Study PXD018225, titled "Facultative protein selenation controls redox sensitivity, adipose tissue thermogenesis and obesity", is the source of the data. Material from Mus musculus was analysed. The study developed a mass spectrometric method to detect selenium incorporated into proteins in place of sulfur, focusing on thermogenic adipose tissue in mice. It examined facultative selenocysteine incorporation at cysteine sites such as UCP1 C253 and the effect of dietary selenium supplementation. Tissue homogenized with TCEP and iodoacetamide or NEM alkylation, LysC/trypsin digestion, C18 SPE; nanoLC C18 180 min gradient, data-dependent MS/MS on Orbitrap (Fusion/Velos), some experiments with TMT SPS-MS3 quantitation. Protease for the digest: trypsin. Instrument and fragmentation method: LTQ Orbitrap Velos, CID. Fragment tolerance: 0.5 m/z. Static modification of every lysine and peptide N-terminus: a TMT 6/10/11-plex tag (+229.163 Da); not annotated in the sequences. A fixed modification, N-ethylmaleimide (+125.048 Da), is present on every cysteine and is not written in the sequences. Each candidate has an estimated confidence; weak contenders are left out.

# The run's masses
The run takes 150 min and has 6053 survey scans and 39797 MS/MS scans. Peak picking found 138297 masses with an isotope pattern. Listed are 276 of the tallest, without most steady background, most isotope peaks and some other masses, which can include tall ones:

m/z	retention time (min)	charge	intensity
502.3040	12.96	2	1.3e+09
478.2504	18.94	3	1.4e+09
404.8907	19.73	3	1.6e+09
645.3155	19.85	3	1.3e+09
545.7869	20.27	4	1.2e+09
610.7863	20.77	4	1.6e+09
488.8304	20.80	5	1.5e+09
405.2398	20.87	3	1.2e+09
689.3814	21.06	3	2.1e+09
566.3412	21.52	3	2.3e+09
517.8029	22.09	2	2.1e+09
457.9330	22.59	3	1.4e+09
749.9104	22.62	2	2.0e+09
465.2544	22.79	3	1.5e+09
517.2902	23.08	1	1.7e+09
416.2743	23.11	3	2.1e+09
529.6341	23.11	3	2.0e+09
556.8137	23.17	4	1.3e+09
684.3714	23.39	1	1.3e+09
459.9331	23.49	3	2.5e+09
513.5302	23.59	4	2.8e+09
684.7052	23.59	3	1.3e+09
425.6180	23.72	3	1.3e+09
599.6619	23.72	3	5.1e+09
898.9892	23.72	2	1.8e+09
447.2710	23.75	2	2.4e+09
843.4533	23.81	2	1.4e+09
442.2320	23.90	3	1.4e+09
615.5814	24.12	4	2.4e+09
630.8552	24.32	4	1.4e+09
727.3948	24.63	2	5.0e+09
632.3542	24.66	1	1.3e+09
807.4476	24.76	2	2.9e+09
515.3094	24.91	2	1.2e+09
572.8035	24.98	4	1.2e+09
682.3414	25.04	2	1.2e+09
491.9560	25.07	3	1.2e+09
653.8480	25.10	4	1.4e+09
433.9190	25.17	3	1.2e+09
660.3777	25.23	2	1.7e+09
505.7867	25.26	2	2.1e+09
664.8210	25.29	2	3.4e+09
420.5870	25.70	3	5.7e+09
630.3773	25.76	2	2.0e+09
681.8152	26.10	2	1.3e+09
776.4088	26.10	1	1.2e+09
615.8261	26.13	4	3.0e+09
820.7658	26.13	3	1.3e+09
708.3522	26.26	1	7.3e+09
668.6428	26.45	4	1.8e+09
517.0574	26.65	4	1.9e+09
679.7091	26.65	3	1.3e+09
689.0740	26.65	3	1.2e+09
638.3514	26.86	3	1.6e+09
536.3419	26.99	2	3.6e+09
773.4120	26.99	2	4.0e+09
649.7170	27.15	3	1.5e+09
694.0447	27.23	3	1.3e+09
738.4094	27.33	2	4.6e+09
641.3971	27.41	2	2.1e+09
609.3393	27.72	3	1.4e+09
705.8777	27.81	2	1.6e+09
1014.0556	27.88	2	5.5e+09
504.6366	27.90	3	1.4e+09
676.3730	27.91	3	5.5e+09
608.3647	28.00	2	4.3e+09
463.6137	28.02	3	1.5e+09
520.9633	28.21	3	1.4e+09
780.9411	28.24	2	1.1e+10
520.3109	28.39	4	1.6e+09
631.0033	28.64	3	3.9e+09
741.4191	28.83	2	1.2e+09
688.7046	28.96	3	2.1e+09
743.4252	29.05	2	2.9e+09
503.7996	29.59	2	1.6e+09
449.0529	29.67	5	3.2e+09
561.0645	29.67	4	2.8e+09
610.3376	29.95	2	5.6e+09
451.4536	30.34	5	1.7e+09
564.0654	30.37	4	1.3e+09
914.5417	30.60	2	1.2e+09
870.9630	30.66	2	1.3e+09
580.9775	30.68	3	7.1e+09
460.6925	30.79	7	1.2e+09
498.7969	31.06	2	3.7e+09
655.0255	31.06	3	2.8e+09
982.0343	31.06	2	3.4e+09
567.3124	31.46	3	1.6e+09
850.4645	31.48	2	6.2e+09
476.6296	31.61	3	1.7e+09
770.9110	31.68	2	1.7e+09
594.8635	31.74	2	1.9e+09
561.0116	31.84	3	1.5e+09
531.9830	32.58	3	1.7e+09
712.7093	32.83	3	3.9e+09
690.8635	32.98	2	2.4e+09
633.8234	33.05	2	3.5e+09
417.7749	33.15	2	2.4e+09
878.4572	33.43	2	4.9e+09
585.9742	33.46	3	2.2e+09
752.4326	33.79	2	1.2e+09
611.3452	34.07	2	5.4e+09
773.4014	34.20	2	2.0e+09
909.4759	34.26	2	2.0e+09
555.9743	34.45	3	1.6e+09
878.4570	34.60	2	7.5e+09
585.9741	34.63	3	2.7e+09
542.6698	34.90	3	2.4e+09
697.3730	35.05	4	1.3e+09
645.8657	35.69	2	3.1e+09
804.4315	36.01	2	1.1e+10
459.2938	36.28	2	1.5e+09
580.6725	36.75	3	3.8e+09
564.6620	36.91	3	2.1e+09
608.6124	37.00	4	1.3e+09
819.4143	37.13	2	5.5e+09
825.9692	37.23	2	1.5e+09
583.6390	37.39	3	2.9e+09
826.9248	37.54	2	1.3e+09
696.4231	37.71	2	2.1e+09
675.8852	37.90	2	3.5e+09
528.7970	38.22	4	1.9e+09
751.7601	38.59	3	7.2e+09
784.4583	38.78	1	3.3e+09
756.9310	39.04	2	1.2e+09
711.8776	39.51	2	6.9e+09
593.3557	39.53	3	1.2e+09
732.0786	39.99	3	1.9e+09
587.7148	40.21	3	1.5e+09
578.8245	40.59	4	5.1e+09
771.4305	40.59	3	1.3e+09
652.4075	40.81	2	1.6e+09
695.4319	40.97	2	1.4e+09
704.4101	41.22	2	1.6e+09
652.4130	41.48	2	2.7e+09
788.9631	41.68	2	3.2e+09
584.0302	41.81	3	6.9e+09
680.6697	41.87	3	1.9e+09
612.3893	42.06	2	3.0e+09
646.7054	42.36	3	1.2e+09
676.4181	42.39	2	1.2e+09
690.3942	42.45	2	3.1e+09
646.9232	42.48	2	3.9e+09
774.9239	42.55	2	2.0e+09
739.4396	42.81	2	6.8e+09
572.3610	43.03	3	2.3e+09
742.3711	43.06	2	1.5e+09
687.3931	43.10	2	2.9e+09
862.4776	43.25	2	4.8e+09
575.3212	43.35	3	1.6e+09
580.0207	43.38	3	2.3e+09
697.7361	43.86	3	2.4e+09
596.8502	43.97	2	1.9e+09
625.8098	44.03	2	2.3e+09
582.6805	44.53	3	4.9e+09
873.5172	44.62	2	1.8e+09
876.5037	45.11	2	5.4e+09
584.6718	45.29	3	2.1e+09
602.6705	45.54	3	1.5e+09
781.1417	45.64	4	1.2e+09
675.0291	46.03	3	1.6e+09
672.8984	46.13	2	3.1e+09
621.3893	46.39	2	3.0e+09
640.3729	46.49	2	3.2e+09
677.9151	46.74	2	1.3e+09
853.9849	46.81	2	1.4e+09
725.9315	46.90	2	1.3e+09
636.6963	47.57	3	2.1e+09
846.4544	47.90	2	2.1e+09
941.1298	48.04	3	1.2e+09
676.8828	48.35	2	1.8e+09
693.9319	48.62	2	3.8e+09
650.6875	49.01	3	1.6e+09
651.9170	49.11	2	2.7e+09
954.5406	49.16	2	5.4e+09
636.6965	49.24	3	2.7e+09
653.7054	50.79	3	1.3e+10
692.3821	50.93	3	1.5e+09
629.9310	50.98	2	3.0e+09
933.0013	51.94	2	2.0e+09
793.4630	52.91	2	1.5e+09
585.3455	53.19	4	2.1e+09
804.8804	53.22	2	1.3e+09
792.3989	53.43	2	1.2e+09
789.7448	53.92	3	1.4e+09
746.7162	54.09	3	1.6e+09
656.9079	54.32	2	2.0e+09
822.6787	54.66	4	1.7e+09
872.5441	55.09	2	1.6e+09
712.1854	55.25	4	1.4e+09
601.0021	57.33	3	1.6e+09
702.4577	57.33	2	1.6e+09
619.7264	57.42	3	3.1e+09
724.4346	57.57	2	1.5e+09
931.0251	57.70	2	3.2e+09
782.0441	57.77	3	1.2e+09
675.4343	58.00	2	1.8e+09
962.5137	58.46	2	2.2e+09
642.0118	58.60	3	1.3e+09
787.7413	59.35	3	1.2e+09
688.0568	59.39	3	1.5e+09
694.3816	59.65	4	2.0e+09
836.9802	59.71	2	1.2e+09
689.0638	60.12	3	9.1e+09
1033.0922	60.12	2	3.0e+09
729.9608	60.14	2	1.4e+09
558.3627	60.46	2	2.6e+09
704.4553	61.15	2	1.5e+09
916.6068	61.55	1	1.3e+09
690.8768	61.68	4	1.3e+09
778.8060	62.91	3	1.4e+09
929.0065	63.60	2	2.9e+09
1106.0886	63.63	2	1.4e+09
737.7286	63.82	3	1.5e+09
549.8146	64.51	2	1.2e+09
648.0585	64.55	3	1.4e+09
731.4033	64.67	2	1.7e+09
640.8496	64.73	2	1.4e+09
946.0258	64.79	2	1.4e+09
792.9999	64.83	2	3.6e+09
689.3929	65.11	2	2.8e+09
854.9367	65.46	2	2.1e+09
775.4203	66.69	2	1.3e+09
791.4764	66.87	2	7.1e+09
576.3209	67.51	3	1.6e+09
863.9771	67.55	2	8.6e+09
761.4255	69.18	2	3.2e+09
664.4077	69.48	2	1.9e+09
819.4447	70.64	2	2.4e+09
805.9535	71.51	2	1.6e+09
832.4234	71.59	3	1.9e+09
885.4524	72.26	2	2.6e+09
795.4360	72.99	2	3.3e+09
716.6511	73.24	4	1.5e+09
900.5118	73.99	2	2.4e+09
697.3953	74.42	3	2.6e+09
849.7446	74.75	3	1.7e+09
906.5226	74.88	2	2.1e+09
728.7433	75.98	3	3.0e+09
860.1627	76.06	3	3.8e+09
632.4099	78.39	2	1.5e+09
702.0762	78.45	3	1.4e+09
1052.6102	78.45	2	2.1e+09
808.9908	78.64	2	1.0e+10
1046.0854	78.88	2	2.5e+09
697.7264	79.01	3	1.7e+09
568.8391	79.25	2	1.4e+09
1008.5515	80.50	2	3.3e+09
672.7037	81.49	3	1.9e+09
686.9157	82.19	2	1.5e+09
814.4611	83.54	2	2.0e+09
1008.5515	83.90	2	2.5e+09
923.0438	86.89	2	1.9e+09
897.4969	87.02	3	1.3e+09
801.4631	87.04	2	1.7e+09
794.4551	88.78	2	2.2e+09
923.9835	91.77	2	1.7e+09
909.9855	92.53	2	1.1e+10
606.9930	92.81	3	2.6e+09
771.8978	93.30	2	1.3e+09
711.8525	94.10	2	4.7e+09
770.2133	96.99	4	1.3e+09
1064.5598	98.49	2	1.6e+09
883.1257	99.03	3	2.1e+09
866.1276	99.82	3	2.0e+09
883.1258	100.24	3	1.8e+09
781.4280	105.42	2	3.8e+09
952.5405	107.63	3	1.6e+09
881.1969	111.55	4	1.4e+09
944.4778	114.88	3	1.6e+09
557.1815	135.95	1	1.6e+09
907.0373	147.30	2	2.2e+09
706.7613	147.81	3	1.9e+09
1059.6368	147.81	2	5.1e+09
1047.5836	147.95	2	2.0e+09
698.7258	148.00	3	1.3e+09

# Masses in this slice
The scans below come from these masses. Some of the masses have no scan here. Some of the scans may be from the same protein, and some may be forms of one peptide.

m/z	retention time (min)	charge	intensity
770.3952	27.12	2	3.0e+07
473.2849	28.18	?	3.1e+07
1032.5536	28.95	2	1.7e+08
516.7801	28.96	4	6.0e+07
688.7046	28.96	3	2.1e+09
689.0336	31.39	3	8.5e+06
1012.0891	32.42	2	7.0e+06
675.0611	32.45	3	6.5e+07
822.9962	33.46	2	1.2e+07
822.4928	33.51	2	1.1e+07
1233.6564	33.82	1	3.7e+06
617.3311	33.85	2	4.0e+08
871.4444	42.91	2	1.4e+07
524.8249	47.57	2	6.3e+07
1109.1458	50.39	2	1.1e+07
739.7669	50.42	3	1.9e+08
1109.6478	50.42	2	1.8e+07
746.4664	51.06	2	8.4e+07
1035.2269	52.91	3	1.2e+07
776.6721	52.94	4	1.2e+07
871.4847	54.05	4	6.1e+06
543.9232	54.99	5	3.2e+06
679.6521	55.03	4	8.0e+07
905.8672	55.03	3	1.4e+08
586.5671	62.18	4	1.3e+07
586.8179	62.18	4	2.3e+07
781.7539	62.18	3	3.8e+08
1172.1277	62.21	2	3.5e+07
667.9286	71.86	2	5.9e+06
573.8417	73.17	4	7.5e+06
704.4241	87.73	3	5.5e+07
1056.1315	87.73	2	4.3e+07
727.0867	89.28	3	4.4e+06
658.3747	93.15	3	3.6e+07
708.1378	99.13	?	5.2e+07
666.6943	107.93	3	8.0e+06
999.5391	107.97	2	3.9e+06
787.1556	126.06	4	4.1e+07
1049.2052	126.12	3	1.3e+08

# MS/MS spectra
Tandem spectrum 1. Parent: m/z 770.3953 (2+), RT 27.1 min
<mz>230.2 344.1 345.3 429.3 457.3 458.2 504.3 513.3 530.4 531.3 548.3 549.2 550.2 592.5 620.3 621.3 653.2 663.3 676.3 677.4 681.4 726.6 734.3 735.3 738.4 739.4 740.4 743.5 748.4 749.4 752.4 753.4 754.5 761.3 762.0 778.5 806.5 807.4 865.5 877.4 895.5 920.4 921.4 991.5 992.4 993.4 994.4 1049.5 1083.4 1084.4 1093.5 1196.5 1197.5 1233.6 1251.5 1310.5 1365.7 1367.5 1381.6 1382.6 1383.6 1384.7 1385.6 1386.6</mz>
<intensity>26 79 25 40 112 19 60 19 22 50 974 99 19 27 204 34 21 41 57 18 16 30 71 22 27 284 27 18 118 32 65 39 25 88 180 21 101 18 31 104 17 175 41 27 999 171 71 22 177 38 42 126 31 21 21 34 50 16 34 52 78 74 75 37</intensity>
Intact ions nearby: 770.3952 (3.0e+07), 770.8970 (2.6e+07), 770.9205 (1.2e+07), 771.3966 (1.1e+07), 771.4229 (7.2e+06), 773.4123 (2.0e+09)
Proposed peptide: NLYWADTGTNR (high, 99%)
Explained peaks: 344.1: b(1), 457.3: b(2), 458.2: b(2) iso1, 530.4: y(5)-H2O, 548.3: y(5), 549.2: y(5) iso1, 592.5: a(3), 620.3: b(3), 621.3: b(3) iso1, 663.3: y(6), 734.3: y(7), 735.3: y(7) iso1, 761.3: precursor-H2O^2+, 778.5: a(4), 806.5: b(4), 807.4: b(4) iso1, 877.4: b(5), 920.4: y(8), 921.4: y(8) iso1, 992.4: b(6), 993.4: b(6) iso1, 1083.4: y(9), 1084.4: y(9) iso1, 1093.5: b(7), 1196.5: y(10), 1197.5: y(10) iso1, 1233.6: b(9)-H2O, 1251.5: b(9), 1365.7: b(10)

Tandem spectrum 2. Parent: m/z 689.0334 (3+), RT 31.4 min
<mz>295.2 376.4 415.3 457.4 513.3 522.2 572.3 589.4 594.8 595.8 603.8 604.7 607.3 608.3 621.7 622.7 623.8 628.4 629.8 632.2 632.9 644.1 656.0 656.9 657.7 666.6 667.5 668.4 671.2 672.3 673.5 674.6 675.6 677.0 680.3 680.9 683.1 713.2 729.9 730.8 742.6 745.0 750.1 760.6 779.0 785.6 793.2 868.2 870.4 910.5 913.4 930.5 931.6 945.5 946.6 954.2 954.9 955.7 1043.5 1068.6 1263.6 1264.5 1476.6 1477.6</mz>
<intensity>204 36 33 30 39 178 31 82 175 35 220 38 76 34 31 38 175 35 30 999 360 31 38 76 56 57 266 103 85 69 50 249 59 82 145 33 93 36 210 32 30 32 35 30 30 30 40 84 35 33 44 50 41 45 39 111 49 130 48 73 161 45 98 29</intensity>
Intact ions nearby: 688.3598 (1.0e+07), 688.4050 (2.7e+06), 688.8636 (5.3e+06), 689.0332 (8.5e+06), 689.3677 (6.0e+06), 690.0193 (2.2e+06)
Proposed peptide: not identified

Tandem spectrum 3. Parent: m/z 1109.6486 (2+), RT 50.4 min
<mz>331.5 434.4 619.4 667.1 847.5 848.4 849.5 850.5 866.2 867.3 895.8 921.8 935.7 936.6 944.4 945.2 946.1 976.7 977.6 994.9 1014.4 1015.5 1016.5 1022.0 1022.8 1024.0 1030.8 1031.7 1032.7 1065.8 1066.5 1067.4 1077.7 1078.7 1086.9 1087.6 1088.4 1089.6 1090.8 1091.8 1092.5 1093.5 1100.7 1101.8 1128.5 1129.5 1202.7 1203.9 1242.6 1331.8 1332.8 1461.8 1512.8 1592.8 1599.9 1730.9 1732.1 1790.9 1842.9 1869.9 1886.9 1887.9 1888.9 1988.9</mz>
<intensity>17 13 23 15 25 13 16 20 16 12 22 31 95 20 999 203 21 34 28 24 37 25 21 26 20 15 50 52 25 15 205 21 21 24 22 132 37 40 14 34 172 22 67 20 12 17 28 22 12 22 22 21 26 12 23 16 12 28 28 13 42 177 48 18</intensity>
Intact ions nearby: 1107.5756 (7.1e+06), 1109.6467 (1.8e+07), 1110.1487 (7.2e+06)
Proposed peptide: TPPTMEEILKNEK via the M+1 peak (medium, 75%) / TPPTMEEILKN[+0.9840]EK (very low, 25%)
The 1 Da shift has two readings: isotope or deamidation.
Explained peaks, assuming the first: 619.4: y(3), 944.4: y(12)^2+, 976.7: y(4), 1089.6: y(5), 1128.5: b(8), 1202.7: y(6), 1203.9: y(6) iso1, 1331.8: y(7), 1332.8: y(7) iso1, 1886.9: y(12)

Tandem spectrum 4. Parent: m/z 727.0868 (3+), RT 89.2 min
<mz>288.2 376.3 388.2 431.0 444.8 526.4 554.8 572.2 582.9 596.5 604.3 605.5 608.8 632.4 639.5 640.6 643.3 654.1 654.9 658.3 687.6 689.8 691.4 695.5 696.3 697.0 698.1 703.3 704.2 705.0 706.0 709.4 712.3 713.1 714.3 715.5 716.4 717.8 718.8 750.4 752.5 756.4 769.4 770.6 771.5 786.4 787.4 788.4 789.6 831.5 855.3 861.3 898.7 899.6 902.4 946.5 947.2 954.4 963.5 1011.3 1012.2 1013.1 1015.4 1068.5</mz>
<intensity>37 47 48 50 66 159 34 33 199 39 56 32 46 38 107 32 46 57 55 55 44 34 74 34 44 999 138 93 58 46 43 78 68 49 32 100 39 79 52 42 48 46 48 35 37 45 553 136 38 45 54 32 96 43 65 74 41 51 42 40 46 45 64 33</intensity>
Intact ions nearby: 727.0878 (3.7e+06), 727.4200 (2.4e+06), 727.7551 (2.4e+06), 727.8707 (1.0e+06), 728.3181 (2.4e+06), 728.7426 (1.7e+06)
Proposed peptide: KMGIYILDPSWEIR (high, 99%)
Explained peaks: 288.2: y(2), 526.4: b(5)^2+, 582.9: b(6)^2+, 639.5: b(7)^2+, 697.0: b(8)^2+, 703.3: y(11)^2+, 769.4: y(6)-H2O, 787.4: y(6), 788.4: y(6) iso1, 902.4: y(7), 1015.4: y(8)

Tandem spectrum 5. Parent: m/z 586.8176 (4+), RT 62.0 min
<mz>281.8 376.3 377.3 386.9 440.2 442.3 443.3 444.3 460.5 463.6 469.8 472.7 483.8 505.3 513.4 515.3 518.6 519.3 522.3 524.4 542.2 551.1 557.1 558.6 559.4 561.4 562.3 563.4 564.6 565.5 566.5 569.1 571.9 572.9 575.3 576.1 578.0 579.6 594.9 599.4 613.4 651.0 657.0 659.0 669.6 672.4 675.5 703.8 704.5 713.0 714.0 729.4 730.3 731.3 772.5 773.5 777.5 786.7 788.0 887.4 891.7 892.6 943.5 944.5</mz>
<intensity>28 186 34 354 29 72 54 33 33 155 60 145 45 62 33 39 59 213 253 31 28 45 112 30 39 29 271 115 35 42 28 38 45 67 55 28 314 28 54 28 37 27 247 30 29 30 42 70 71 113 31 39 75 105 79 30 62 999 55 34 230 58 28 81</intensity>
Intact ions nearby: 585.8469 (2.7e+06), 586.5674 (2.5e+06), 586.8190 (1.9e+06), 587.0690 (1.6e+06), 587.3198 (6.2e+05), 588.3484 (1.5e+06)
Proposed peptide: ETDRGVSAEYSFPLWK via the M+1 peak (high, 99%)
Explained peaks: 376.3: y(1), 377.3: y(1) iso1, 386.9: y(4)^2+, 557.1: b(3)-H2O, 562.3: y(2), 563.4: y(2) iso1, 575.3: b(3), 576.1: b(3) iso1, 675.5: y(3), 713.0: b(11)^2+, 731.3: b(4), 772.5: y(4), 773.5: y(4) iso1, 786.7: b(12)^2+, 887.4: b(6), 891.7: b(14)^2+

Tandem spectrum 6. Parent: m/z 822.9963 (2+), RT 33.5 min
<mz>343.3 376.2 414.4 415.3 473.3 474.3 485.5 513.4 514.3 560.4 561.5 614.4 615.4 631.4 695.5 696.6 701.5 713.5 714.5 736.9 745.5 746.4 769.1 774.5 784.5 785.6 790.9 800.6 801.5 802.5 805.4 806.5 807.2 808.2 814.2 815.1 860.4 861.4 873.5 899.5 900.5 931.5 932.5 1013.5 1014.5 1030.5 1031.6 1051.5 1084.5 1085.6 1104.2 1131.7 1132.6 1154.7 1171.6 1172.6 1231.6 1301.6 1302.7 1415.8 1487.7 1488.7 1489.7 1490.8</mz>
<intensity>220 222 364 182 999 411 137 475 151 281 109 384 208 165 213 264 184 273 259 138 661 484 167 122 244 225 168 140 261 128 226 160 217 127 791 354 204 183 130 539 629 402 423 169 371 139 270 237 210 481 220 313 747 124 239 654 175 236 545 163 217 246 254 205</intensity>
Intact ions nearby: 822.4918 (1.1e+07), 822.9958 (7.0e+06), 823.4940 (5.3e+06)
Proposed peptide: IAVTVADNASPK via the M+1 peak (fairly high, 85%) / IAVTVADN[+0.9840]ASPK (very low, 15%)
The 1 Da shift has two readings: isotope or deamidation.
Explained peaks, assuming the first: 343.3: b(1), 376.2: y(1), 414.4: b(2), 473.3: y(2), 474.3: y(2) iso1, 485.5: a(3), 513.4: b(3), 514.3: b(3) iso1, 560.4: y(3), 561.5: y(3) iso1, 614.4: b(4), 631.4: y(4), 695.5: b(5)-H2O, 713.5: b(5), 745.5: y(5), 784.5: b(6), 860.4: y(6), 899.5: b(7), 931.5: y(7), 1013.5: b(8) or y(8)-NH3, 1030.5: y(8), 1084.5: b(9), 1131.7: y(9), 1154.7: b(10)-NH3, 1171.6: b(10)

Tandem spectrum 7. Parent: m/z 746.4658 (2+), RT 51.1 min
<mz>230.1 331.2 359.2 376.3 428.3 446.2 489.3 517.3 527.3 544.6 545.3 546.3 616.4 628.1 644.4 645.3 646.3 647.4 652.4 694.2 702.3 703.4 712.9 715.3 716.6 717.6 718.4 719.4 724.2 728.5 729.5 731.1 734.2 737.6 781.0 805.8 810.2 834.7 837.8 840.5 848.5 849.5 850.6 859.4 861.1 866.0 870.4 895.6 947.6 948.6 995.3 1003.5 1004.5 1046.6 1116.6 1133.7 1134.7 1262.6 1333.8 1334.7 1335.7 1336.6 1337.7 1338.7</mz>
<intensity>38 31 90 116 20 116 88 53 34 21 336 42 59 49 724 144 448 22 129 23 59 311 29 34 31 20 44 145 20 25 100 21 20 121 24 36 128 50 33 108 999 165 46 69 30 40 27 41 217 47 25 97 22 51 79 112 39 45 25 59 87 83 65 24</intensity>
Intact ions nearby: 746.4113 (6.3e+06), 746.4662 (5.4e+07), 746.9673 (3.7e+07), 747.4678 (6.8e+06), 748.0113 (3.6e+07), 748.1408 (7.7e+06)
Proposed peptide: ESVVPVYIK (high, 99%)
Explained peaks: 331.2: a(1), 359.2: b(1), 376.3: y(1), 428.3: b(2)-H2O, 446.2: b(2), 489.3: y(2), 517.3: a(3), 527.3: b(3)-H2O, 545.3: b(3), 546.3: b(3) iso1, 616.4: a(4), 644.4: b(4), 645.3: b(4) iso1, 652.4: y(3), 737.6: precursor-H2O^2+, 840.5: b(6), 848.5: y(5), 849.5: y(5) iso1, 947.6: y(6), 948.6: y(6) iso1, 1003.5: b(7), 1004.5: b(7) iso1, 1046.6: y(7), 1133.7: y(8), 1134.7: y(8) iso1

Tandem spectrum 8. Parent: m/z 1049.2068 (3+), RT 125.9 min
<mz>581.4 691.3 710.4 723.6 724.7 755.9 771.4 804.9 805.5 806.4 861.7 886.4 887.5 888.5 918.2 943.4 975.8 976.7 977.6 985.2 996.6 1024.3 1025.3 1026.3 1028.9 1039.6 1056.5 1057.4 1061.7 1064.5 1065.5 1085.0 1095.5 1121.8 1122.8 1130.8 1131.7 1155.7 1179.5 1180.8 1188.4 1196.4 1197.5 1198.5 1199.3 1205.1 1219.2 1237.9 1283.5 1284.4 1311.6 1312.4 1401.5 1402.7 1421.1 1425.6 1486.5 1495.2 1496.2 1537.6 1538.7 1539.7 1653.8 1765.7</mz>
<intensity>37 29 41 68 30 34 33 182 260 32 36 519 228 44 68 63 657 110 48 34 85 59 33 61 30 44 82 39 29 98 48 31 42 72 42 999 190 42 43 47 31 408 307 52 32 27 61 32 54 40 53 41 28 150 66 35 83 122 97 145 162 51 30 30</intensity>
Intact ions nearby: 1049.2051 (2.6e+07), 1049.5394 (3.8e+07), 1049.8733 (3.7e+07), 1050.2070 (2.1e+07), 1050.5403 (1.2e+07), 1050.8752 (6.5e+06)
Proposed peptide: ICTVDGIPARLDILDTAGQEEFGAMR (high, 99%)
Explained peaks: 710.4: y(6), 771.4: b(4), 804.9: b(12)^2+, 886.4: b(5), 887.5: b(5) iso1, 918.2: b(14)^2+, 943.4: b(6), 975.8: b(15)^2+, 1024.3: y(9), 1025.3: y(9) iso1, 1056.5: b(7), 1057.4: b(7) iso1, 1061.7: b(17)^2+, 1095.5: y(10), 1130.8: y(21)^2+, 1196.4: y(11), 1197.5: y(11) iso1, 1311.6: y(12), 1312.4: y(12) iso1, 1486.5: b(25)^2+, 1537.6: y(14), 1538.7: y(14) iso1, 1765.7: y(16)

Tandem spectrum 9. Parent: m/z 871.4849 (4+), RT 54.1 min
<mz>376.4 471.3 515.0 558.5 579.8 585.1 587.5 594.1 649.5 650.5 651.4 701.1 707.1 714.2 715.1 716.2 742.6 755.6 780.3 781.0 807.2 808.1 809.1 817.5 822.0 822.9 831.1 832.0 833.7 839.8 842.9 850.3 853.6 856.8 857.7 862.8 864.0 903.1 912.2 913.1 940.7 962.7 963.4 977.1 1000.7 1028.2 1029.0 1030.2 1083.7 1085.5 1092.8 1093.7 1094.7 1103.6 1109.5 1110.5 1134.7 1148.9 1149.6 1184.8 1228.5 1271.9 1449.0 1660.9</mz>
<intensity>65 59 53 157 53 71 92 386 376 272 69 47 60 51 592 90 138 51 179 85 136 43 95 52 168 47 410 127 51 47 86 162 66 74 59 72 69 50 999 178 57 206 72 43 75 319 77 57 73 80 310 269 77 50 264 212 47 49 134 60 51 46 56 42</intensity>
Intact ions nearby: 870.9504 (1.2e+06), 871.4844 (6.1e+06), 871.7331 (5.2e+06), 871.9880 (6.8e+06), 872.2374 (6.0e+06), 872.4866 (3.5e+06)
Proposed peptide: KPQESSAIEMTPIEADYSWQKK (high, 99%)
Explained peaks: 376.4: y(1), 471.3: b(4)^2+, 515.0: b(5)^2+, 558.5: b(6)^2+, 587.5: b(1), 594.1: b(7)^2+, 649.5: y(6)^2+, 707.1: y(7)^2+, 715.1: b(9)^2+, 742.6: y(8)^2+, 780.3: b(10)^2+, 807.2: y(9)^2+, 822.0: b(11)-H2O^2+, 831.1: b(11)^2+, 903.1: y(11)-H2O^2+, 912.2: y(11)^2+, 962.7: y(12)^2+, 1028.2: y(13)^2+, 1083.7: y(14)-H2O^2+, 1092.8: y(14)^2+, 1134.7: y(5), 1184.8: y(16)^2+, 1228.5: y(17)^2+, 1449.0: y(21)^2+, 1660.9: b(11)

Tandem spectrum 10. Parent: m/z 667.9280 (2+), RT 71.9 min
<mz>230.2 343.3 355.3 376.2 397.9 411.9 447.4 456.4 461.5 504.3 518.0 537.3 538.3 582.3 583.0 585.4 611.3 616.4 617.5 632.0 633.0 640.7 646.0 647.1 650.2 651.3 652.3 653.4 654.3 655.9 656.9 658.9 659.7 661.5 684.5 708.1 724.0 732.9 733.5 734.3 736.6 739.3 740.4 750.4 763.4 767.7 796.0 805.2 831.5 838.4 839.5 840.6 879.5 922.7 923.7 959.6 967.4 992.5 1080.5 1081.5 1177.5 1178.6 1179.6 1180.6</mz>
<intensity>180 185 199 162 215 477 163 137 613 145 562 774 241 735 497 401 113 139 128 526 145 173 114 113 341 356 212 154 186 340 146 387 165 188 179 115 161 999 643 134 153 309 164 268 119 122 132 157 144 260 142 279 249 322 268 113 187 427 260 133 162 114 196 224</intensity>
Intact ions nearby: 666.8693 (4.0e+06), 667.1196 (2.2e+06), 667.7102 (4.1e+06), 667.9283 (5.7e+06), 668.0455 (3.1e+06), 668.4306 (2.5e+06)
Proposed peptide: ILEVFQK (high, 99%)
Explained peaks: 343.3: b(1), 376.2: y(1), 456.4: b(2), 504.3: y(2), 585.4: b(3), 651.3: y(3), 658.9: precursor-H2O^2+, 684.5: b(4), 750.4: y(4), 831.5: b(5), 879.5: y(5), 959.6: b(6), 992.5: y(6)

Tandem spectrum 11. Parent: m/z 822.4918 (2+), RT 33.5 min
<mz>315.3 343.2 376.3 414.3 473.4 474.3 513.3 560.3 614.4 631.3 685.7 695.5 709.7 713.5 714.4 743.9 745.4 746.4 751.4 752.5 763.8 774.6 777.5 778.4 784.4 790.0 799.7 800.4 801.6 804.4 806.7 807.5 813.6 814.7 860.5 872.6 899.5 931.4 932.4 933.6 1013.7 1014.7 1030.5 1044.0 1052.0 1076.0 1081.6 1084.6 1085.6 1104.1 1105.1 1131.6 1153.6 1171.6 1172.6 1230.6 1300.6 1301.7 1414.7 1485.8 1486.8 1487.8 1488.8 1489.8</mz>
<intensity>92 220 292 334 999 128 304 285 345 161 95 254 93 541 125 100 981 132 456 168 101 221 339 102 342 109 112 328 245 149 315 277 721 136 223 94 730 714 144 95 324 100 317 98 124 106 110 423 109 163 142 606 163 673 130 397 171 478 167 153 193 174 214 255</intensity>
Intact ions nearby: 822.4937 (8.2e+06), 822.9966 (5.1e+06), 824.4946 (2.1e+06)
Proposed peptide: IAVTVADNASPK (high, 99%)
Explained peaks: 315.3: a(1), 343.2: b(1), 376.3: y(1), 414.3: b(2), 473.4: y(2), 474.3: y(2) iso1, 513.3: b(3), 560.3: y(3), 614.4: b(4), 631.3: y(4), 695.5: b(5)-H2O, 713.5: b(5), 714.4: b(5) iso1, 745.4: y(5), 746.4: y(5) iso1, 784.4: b(6), 813.6: precursor-H2O^2+, 860.5: y(6), 899.5: b(7), 931.4: y(7), 932.4: y(7) iso1, 1013.7: b(8), 1014.7: b(8) iso1, 1030.5: y(8), 1084.6: b(9), 1085.6: b(9) iso1, 1131.6: y(9), 1153.6: b(10)-H2O, 1171.6: b(10), 1172.6: b(10) iso1, 1230.6: y(10), 1301.7: y(11)

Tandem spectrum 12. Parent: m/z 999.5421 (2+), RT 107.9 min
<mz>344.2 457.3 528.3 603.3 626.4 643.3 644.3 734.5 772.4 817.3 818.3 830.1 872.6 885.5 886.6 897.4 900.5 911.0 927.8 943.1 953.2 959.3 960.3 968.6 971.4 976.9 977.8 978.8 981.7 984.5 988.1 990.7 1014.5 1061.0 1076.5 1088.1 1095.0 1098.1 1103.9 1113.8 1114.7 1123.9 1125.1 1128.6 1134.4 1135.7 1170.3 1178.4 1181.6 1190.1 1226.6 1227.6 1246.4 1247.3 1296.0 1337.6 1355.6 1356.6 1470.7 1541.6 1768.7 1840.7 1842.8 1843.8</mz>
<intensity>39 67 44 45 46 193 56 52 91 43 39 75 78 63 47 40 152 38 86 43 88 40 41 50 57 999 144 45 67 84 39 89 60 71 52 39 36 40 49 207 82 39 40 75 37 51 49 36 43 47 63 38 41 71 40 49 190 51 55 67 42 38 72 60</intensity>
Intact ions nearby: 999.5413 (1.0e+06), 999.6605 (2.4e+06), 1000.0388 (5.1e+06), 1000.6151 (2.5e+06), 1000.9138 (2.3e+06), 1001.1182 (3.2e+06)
Proposed peptide: NLADEIESYMNLK (high, 99%)
Explained peaks: 344.2: b(1), 457.3: b(2), 528.3: b(3), 603.3: y(3), 626.4: b(4)-NH3, 643.3: b(4), 644.3: b(4) iso1, 734.5: y(4), 772.4: b(5), 885.5: b(6), 897.4: y(5), 984.5: y(6), 990.7: precursor-H2O^2+, 1014.5: b(7), 1226.6: y(8), 1227.6: y(8) iso1, 1337.6: y(9)-H2O, 1355.6: y(9), 1356.6: y(9) iso1, 1470.7: y(10)

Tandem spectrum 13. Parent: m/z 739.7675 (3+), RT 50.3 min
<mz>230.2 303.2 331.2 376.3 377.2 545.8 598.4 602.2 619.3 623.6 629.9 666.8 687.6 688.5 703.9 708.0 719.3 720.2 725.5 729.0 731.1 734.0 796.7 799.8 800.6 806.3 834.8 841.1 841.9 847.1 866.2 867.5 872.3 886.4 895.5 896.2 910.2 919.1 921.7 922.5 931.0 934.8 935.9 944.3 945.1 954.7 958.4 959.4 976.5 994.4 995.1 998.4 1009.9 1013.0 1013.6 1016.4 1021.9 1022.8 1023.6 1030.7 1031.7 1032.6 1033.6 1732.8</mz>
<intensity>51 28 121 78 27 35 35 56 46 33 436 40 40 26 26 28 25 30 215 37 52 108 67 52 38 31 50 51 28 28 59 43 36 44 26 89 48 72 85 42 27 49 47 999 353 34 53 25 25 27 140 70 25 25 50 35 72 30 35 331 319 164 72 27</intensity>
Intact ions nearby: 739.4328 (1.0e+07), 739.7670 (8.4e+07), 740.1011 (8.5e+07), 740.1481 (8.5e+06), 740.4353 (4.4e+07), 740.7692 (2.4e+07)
Proposed peptide: TPPTMEEILKNEK (high, 99%)
Explained peaks: 303.2: a(1), 331.2: b(1), 376.3: y(1), 377.2: y(1) iso1, 619.3: y(3), 629.9: y(12)^3+, 731.1: y(8)^2+, 734.0: precursor-H2O^3+, 796.7: y(9)^2+, 847.1: y(10)^2+, 886.4: b(6), 895.5: y(11)^2+, 921.7: b(12)^2+, 944.3: y(12)^2+, 976.5: y(4)

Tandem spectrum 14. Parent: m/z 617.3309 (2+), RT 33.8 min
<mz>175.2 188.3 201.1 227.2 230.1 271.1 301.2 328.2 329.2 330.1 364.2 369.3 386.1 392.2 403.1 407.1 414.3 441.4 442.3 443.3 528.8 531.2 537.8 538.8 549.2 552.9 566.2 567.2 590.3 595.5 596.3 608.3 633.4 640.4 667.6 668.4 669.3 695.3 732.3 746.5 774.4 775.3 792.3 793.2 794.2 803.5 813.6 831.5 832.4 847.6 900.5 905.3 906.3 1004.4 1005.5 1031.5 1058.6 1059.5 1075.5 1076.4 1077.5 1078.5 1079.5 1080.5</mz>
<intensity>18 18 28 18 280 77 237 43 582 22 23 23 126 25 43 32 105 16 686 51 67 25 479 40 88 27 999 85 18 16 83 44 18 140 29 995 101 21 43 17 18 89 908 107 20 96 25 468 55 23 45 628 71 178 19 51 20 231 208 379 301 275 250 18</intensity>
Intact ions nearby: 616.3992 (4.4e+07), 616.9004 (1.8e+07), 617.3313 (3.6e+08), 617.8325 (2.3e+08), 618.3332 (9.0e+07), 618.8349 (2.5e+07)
Proposed peptide: VIPEYCR (high, 99%)
Explained peaks: 175.2: y(1), 301.2: a(1), 329.2: b(1), 386.1: y(2)-NH3, 403.1: y(2), 414.3: a(2), 442.3: b(2), 443.3: b(2) iso1, 549.2: y(3)-NH3, 566.2: y(3), 567.2: y(3) iso1, 608.3: precursor-H2O^2+, 640.4: a(4), 668.4: b(4), 669.3: b(4) iso1, 695.3: y(4), 775.3: y(5)-NH3, 792.3: y(5), 793.2: y(5) iso1, 813.6: b(5)-H2O, 831.5: b(5), 832.4: b(5) iso1, 905.3: y(6), 906.3: y(6) iso1, 1031.5: a(6), 1059.5: b(6)

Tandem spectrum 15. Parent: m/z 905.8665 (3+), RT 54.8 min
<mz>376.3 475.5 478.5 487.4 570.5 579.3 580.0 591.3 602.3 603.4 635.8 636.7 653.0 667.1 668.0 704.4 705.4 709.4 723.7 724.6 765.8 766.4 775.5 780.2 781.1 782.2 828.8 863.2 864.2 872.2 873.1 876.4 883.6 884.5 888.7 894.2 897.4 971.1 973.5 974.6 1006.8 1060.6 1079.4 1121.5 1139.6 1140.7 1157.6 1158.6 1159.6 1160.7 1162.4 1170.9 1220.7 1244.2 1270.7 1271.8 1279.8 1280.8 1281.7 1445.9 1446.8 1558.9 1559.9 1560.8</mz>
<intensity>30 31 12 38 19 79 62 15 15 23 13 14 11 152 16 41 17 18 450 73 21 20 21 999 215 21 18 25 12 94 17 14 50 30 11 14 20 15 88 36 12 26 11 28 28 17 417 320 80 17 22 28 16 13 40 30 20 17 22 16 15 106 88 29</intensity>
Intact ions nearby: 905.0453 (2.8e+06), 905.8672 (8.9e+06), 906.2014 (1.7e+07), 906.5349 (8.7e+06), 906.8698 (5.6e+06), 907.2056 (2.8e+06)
Proposed peptide: LGKETSEELLPSPTATQVK (high, 99%)
Explained peaks: 376.3: y(1), 487.4: y(7)^2+, 579.3: y(9)^2+, 603.4: y(3), 667.1: b(8)^2+, 704.4: y(4), 705.4: y(4) iso1, 723.7: b(9)^2+, 775.5: y(5), 780.2: b(10)^2+, 863.2: b(12)-H2O^2+, 872.2: b(12)^2+, 973.5: y(7), 974.6: y(7) iso1, 1060.6: y(8), 1139.6: y(9)-H2O, 1140.7: y(9)-H2O iso1, 1157.6: y(9), 1170.9: b(18)^2+, 1270.7: y(10), 1271.8: y(10) iso1, 1558.9: b(10), 1559.9: b(10) iso1

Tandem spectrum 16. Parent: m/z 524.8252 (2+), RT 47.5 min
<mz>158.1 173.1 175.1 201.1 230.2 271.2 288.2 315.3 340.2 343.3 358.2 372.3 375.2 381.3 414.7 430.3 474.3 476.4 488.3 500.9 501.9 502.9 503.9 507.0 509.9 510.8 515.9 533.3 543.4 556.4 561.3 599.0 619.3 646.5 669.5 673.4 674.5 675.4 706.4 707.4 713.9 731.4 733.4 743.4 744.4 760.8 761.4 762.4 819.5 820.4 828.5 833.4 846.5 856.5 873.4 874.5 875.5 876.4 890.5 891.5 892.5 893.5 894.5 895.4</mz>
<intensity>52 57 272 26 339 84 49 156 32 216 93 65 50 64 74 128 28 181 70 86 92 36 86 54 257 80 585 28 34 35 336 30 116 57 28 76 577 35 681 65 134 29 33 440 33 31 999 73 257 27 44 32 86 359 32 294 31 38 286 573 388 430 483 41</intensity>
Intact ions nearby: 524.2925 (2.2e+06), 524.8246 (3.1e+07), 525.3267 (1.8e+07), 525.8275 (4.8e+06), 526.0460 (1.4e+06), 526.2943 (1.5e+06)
Proposed peptide: LSMLSLR (low, 50%) / LSMLSIR (low, 50%)
I/L variants: identical fragment masses.
Explained peaks, assuming the first: 158.1: y(1)-NH3, 175.1: y(1), 271.2: y(2)-NH3, 288.2: y(2), 315.3: a(1), 343.3: b(1), 358.2: y(3)-NH3, 375.2: y(3), 430.3: b(2), 488.3: y(4), 515.9: precursor-H2O^2+, 533.3: a(3), 543.4: b(3)-H2O, 561.3: b(3), 619.3: y(5), 674.5: b(4), 675.4: b(4) iso1, 706.4: y(6), 707.4: y(6) iso1, 733.4: a(5), 743.4: b(5)-H2O, 744.4: b(5)-H2O iso1, 761.4: b(5), 762.4: b(5) iso1, 846.5: a(6), 856.5: b(6)-H2O, 874.5: b(6), 875.5: b(6) iso1

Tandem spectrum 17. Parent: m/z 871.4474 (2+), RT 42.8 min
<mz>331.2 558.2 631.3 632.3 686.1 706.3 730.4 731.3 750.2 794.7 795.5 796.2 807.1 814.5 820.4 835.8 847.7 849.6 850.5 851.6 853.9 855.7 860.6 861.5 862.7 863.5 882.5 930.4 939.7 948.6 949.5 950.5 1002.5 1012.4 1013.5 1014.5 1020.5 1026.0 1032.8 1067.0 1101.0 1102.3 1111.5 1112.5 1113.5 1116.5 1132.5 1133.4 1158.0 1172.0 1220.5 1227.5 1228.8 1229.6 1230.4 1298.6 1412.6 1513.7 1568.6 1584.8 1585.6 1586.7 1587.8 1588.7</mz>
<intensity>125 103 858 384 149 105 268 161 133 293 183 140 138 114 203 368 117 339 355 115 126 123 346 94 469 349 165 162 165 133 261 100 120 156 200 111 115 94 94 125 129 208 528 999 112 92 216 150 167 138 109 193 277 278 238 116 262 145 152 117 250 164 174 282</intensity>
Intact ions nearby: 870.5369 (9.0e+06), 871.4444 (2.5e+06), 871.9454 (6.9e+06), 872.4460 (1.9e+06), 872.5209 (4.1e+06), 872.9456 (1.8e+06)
Proposed peptide: TNADVMSALSQGYR (fairly high, 90%)
Explained peaks: 331.2: b(1), 631.3: b(4), 632.3: b(4) iso1, 706.3: y(6)-NH3 or y(13)^2+, 730.4: b(5), 731.3: b(5) iso1, 862.7: precursor-H2O^2+, 930.4: b(7)-H2O, 948.6: b(7), 1002.5: b(8)-NH3, 1012.4: y(9), 1111.5: y(10), 1132.5: b(9), 1133.4: b(9) iso1

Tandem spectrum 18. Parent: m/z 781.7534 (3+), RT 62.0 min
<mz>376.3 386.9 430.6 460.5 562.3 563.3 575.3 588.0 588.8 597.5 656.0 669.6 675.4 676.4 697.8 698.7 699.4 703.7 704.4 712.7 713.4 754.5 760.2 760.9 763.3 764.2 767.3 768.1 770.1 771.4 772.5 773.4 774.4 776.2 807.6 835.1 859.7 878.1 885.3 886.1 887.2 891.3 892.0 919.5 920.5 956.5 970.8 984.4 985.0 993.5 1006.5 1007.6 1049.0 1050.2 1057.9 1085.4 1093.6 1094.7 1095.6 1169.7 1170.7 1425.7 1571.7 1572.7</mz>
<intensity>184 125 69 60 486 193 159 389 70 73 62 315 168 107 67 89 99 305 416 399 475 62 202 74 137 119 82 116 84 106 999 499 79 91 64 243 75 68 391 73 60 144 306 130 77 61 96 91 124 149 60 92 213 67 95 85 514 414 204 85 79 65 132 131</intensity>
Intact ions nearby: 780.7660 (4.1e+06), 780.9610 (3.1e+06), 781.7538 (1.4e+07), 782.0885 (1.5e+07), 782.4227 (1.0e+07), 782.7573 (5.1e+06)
Proposed peptide: ETDRGVSAEYSFPLWK (high, 99%)
Explained peaks: 376.3: y(1), 386.9: y(4)^2+, 562.3: y(2), 563.3: y(2) iso1, 575.3: b(3), 588.0: b(9)^2+, 669.6: b(10)^2+, 675.4: y(3), 703.7: b(11)-H2O^2+, 712.7: b(11)^2+, 754.5: y(4)-H2O, 771.4: b(5)-NH3, 772.5: y(4), 773.4: y(4) iso1, 835.1: b(13)^2+, 885.3: y(13)^2+, 891.3: b(14)^2+, 919.5: y(5), 920.5: y(5) iso1, 956.5: b(7)-H2O, 985.0: b(15)^2+, 1006.5: y(6), 1169.7: y(7), 1170.7: y(7) iso1, 1571.7: b(12), 1572.7: b(12) iso1

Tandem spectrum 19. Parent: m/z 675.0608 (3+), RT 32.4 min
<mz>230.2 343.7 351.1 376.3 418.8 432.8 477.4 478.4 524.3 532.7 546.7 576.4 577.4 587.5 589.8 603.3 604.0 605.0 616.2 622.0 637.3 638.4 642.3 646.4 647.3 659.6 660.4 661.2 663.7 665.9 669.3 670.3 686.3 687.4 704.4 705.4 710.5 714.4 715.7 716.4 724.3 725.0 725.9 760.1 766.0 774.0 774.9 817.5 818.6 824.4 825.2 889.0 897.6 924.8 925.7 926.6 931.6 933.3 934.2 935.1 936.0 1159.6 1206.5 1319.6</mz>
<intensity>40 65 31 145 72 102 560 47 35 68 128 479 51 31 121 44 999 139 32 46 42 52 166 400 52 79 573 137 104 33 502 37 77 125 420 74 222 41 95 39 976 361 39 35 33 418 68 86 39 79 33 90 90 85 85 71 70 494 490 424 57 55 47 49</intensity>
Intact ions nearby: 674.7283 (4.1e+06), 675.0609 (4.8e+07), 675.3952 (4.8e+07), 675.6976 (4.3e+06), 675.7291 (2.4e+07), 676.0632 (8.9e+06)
Proposed peptide: KNYCNIQVTK (high, 99%)
Explained peaks: 376.3: y(1), 432.8: b(3)^2+, 477.4: y(2), 478.4: y(2) iso1, 546.7: b(4)^2+, 576.4: y(3), 577.4: y(3) iso1, 587.5: b(1), 604.0: b(5)^2+, 660.4: b(6)^2+, 669.3: precursor-H2O^3+, 687.4: y(4)-NH3, 704.4: y(4), 705.4: y(4) iso1, 724.3: b(7)^2+, 774.0: b(8)^2+, 817.5: y(5), 818.6: y(5) iso1, 824.4: b(9)^2+, 931.6: y(6), 1159.6: y(7), 1206.5: b(5), 1319.6: b(6)

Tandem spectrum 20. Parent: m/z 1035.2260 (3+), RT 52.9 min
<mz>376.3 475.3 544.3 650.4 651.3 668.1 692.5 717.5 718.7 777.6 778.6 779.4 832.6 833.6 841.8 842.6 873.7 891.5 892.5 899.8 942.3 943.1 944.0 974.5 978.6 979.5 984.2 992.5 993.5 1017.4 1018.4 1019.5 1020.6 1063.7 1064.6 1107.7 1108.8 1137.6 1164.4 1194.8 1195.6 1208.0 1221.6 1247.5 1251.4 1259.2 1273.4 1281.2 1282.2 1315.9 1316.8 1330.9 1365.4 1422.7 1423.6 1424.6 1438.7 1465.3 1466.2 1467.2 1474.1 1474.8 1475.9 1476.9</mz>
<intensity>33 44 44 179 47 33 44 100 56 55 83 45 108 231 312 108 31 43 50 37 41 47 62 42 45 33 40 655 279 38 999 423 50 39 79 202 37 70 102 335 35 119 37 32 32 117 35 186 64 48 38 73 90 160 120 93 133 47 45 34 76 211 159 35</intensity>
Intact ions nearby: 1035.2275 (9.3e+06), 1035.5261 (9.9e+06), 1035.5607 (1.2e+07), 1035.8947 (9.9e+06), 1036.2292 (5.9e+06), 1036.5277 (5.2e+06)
Proposed peptide: SQVFSISGGQSDQGYGSKDELVK (high, 99%)
Explained peaks: 376.3: y(1), 475.3: y(2), 544.3: b(3), 717.5: y(4), 718.7: y(4) iso1, 777.6: y(10)^2+, 778.6: b(5), 779.4: b(5) iso1, 832.6: y(5), 841.8: y(11)^2+, 891.5: b(6), 978.6: b(7), 979.5: b(7) iso1, 1063.7: y(16)^2+, 1422.7: b(12), 1423.6: b(12) iso1

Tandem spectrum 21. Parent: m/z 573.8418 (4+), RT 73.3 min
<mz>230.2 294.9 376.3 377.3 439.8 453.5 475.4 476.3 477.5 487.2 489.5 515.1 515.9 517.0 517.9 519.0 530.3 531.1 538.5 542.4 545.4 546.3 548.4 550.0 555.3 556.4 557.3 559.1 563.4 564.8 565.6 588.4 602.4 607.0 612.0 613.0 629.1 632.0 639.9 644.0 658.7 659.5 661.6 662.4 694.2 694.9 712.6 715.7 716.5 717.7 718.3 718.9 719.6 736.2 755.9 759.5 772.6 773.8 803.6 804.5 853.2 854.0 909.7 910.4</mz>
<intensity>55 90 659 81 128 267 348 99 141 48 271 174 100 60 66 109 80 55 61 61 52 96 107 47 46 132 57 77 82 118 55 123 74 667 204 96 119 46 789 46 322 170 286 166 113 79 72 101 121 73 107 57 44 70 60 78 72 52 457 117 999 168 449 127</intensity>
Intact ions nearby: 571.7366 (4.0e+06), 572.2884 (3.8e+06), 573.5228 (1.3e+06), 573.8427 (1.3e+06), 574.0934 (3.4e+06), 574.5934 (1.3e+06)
Proposed peptide: AEISEFAPPHTPVVLVK (high, 99%)
Explained peaks: 294.9: y(3)^2+, 376.3: y(1), 377.3: y(1) iso1, 475.4: y(2), 476.3: y(2) iso1, 588.4: y(3), 658.7: y(10)^2+, 694.2: y(11)^2+, 759.5: b(5), 803.6: b(13)^2+, 853.2: b(14)^2+, 909.7: b(15)^2+

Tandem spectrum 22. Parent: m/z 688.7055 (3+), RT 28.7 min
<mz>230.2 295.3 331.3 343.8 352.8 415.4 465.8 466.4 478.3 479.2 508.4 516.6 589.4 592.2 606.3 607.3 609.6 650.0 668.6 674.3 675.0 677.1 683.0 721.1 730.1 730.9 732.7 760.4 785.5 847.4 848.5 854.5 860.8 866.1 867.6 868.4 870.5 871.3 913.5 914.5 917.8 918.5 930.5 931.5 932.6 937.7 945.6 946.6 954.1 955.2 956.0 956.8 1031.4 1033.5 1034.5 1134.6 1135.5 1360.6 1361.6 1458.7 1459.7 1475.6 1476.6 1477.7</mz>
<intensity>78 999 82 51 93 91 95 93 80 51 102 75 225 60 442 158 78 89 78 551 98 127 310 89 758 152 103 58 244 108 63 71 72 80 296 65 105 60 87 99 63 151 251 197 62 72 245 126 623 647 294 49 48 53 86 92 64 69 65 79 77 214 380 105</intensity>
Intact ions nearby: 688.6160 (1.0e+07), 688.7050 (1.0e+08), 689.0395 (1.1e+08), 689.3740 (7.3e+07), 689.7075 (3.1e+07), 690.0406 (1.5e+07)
Proposed peptide: TFQPGSWTPEDGKR (high, 99%)
Explained peaks: 295.3: y(3)^2+, 331.3: b(1), 352.8: y(4)^2+, 465.8: y(6)^2+, 478.3: b(2), 508.4: b(7)-H2O^2+, 589.4: y(3), 606.3: b(3), 607.3: b(3) iso1, 609.6: y(8)^2+, 683.0: precursor-H2O^3+, 730.1: y(11)^2+, 760.4: b(5), 847.4: b(6), 848.5: b(6) iso1, 867.6: y(13)^2+, 913.5: y(6)-NH3, 930.5: y(6), 945.6: b(13)^2+, 1031.4: y(7), 1033.5: b(7), 1134.6: b(8), 1135.5: b(8) iso1, 1360.6: b(10), 1458.7: y(11), 1459.7: y(11) iso1, 1475.6: b(11)

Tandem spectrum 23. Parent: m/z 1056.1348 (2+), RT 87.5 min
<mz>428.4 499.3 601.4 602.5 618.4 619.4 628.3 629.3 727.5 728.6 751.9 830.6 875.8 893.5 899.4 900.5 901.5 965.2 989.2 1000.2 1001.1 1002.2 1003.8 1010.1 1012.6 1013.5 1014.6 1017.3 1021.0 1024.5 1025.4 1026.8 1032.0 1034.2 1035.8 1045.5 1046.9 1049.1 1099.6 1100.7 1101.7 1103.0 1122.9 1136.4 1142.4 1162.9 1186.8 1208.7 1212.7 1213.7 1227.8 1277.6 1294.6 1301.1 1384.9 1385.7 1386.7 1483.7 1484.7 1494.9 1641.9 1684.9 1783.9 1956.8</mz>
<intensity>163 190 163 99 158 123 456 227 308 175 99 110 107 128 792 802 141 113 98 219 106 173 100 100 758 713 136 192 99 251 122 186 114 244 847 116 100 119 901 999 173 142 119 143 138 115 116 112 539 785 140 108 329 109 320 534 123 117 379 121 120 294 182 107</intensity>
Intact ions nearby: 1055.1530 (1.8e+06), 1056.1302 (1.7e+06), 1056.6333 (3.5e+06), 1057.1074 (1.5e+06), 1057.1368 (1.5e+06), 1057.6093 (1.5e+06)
Proposed peptide: VVAEVGDIPTALVQNK (high, 99%)
Explained peaks: 428.4: b(2), 499.3: b(3), 601.4: y(3)-NH3, 618.4: y(3), 628.3: b(4), 629.3: b(4) iso1, 727.5: b(5), 728.6: b(5) iso1, 830.6: y(5), 899.4: b(7), 901.5: y(6), 1012.6: b(8), 1046.9: precursor-H2O^2+, 1099.6: y(8), 1212.7: y(9), 1384.9: y(11)

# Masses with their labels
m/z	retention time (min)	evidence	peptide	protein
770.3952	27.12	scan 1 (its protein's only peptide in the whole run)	NLYWADTGTNR	Lrp5 (or a close relative) (rests on one peptide)
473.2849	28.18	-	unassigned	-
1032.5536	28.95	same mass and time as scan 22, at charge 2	TFQPGSWTPEDGKR	Ndufaf2
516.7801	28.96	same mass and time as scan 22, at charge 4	TFQPGSWTPEDGKR	Ndufaf2
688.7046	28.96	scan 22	TFQPGSWTPEDGKR	Ndufaf2
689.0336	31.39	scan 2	unassigned	-
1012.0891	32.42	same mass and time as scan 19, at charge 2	KNYCNIQVTK	Arcn1
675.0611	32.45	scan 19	KNYCNIQVTK	Arcn1
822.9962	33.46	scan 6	IAVTVADNASPK via the M+1 peak	Fat1
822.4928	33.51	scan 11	IAVTVADNASPK	Fat1
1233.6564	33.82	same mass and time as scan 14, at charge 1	VIPEYCR	Arcn1
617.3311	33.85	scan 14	VIPEYCR	Arcn1
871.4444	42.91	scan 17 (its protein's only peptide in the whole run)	TNADVMSALSQGYR	Lyn (rests on one peptide)
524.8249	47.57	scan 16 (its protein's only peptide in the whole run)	LSMLSLR (I or L uncertain)	Shoc2 (rests on one peptide)
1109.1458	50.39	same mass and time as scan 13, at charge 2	TPPTMEEILKNEK	Ndufaf2
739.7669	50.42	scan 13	TPPTMEEILKNEK	Ndufaf2
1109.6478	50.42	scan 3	TPPTMEEILKNEK via the M+1 peak (uncertain)	Ndufaf2
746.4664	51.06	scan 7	ESVVPVYIK	Fat1
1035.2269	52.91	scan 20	SQVFSISGGQSDQGYGSKDELVK	Dennd4c
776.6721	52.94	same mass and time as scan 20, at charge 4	SQVFSISGGQSDQGYGSKDELVK	Dennd4c
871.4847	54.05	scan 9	KPQESSAIEMTPIEADYSWQKK	Dennd4c
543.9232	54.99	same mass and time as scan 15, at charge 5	LGKETSEELLPSPTATQVK	Ndufaf2
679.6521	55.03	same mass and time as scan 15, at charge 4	LGKETSEELLPSPTATQVK	Ndufaf2
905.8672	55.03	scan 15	LGKETSEELLPSPTATQVK	Ndufaf2
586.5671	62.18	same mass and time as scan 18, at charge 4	ETDRGVSAEYSFPLWK	Samm50
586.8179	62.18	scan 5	ETDRGVSAEYSFPLWK via the M+1 peak	Samm50
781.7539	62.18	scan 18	ETDRGVSAEYSFPLWK	Samm50
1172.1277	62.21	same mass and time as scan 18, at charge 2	ETDRGVSAEYSFPLWK	Samm50
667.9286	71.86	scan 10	ILEVFQK	Fat1
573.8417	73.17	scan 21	AEISEFAPPHTPVVLVK	Fat1
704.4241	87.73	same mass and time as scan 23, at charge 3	VVAEVGDIPTALVQNK	Rab23
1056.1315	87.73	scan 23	VVAEVGDIPTALVQNK	Rab23
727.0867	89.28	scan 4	KMGIYILDPSWEIR	Fat1
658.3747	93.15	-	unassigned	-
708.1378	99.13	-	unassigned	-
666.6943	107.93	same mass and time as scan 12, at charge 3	NLADEIESYMNLK	Dennd4c
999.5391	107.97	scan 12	NLADEIESYMNLK	Dennd4c
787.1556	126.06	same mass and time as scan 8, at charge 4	ICTVDGIPARLDILDTAGQEEFGAMR	Rras
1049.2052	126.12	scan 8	ICTVDGIPARLDILDTAGQEEFGAMR	Rras

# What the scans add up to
- Scans 3, 13, 15 and 22: 3 peptides of NADH dehydrogenase [ubiquinone] 1 alpha subcomplex assembly factor 2 (Ndufaf2, Q59J78). These scans cover residues 81-93, 111-129 and 152-165 of its 168 residues.
- Scans 4, 6, 7, 10, 11 and 21: 5 peptides of FAT atypical cadherin 1 (Fat1, A0A1L1SQU7). These scans cover residues 59-72, 375-391, 1680-1691, 2709-2717 and 3755-3761 of its 4645 residues.
- Scans 9, 12 and 20: 3 peptides of DENN domain-containing protein 4C (Dennd4c, A6H8H2). These scans cover residues 532-553, 904-926 and 1227-1239 of its 1906 residues.
- Scans 14 and 19: 2 peptides of Coatomer subunit delta (Arcn1, Q5XJY5). These scans cover residues 89-95 and 476-485 of its 511 residues.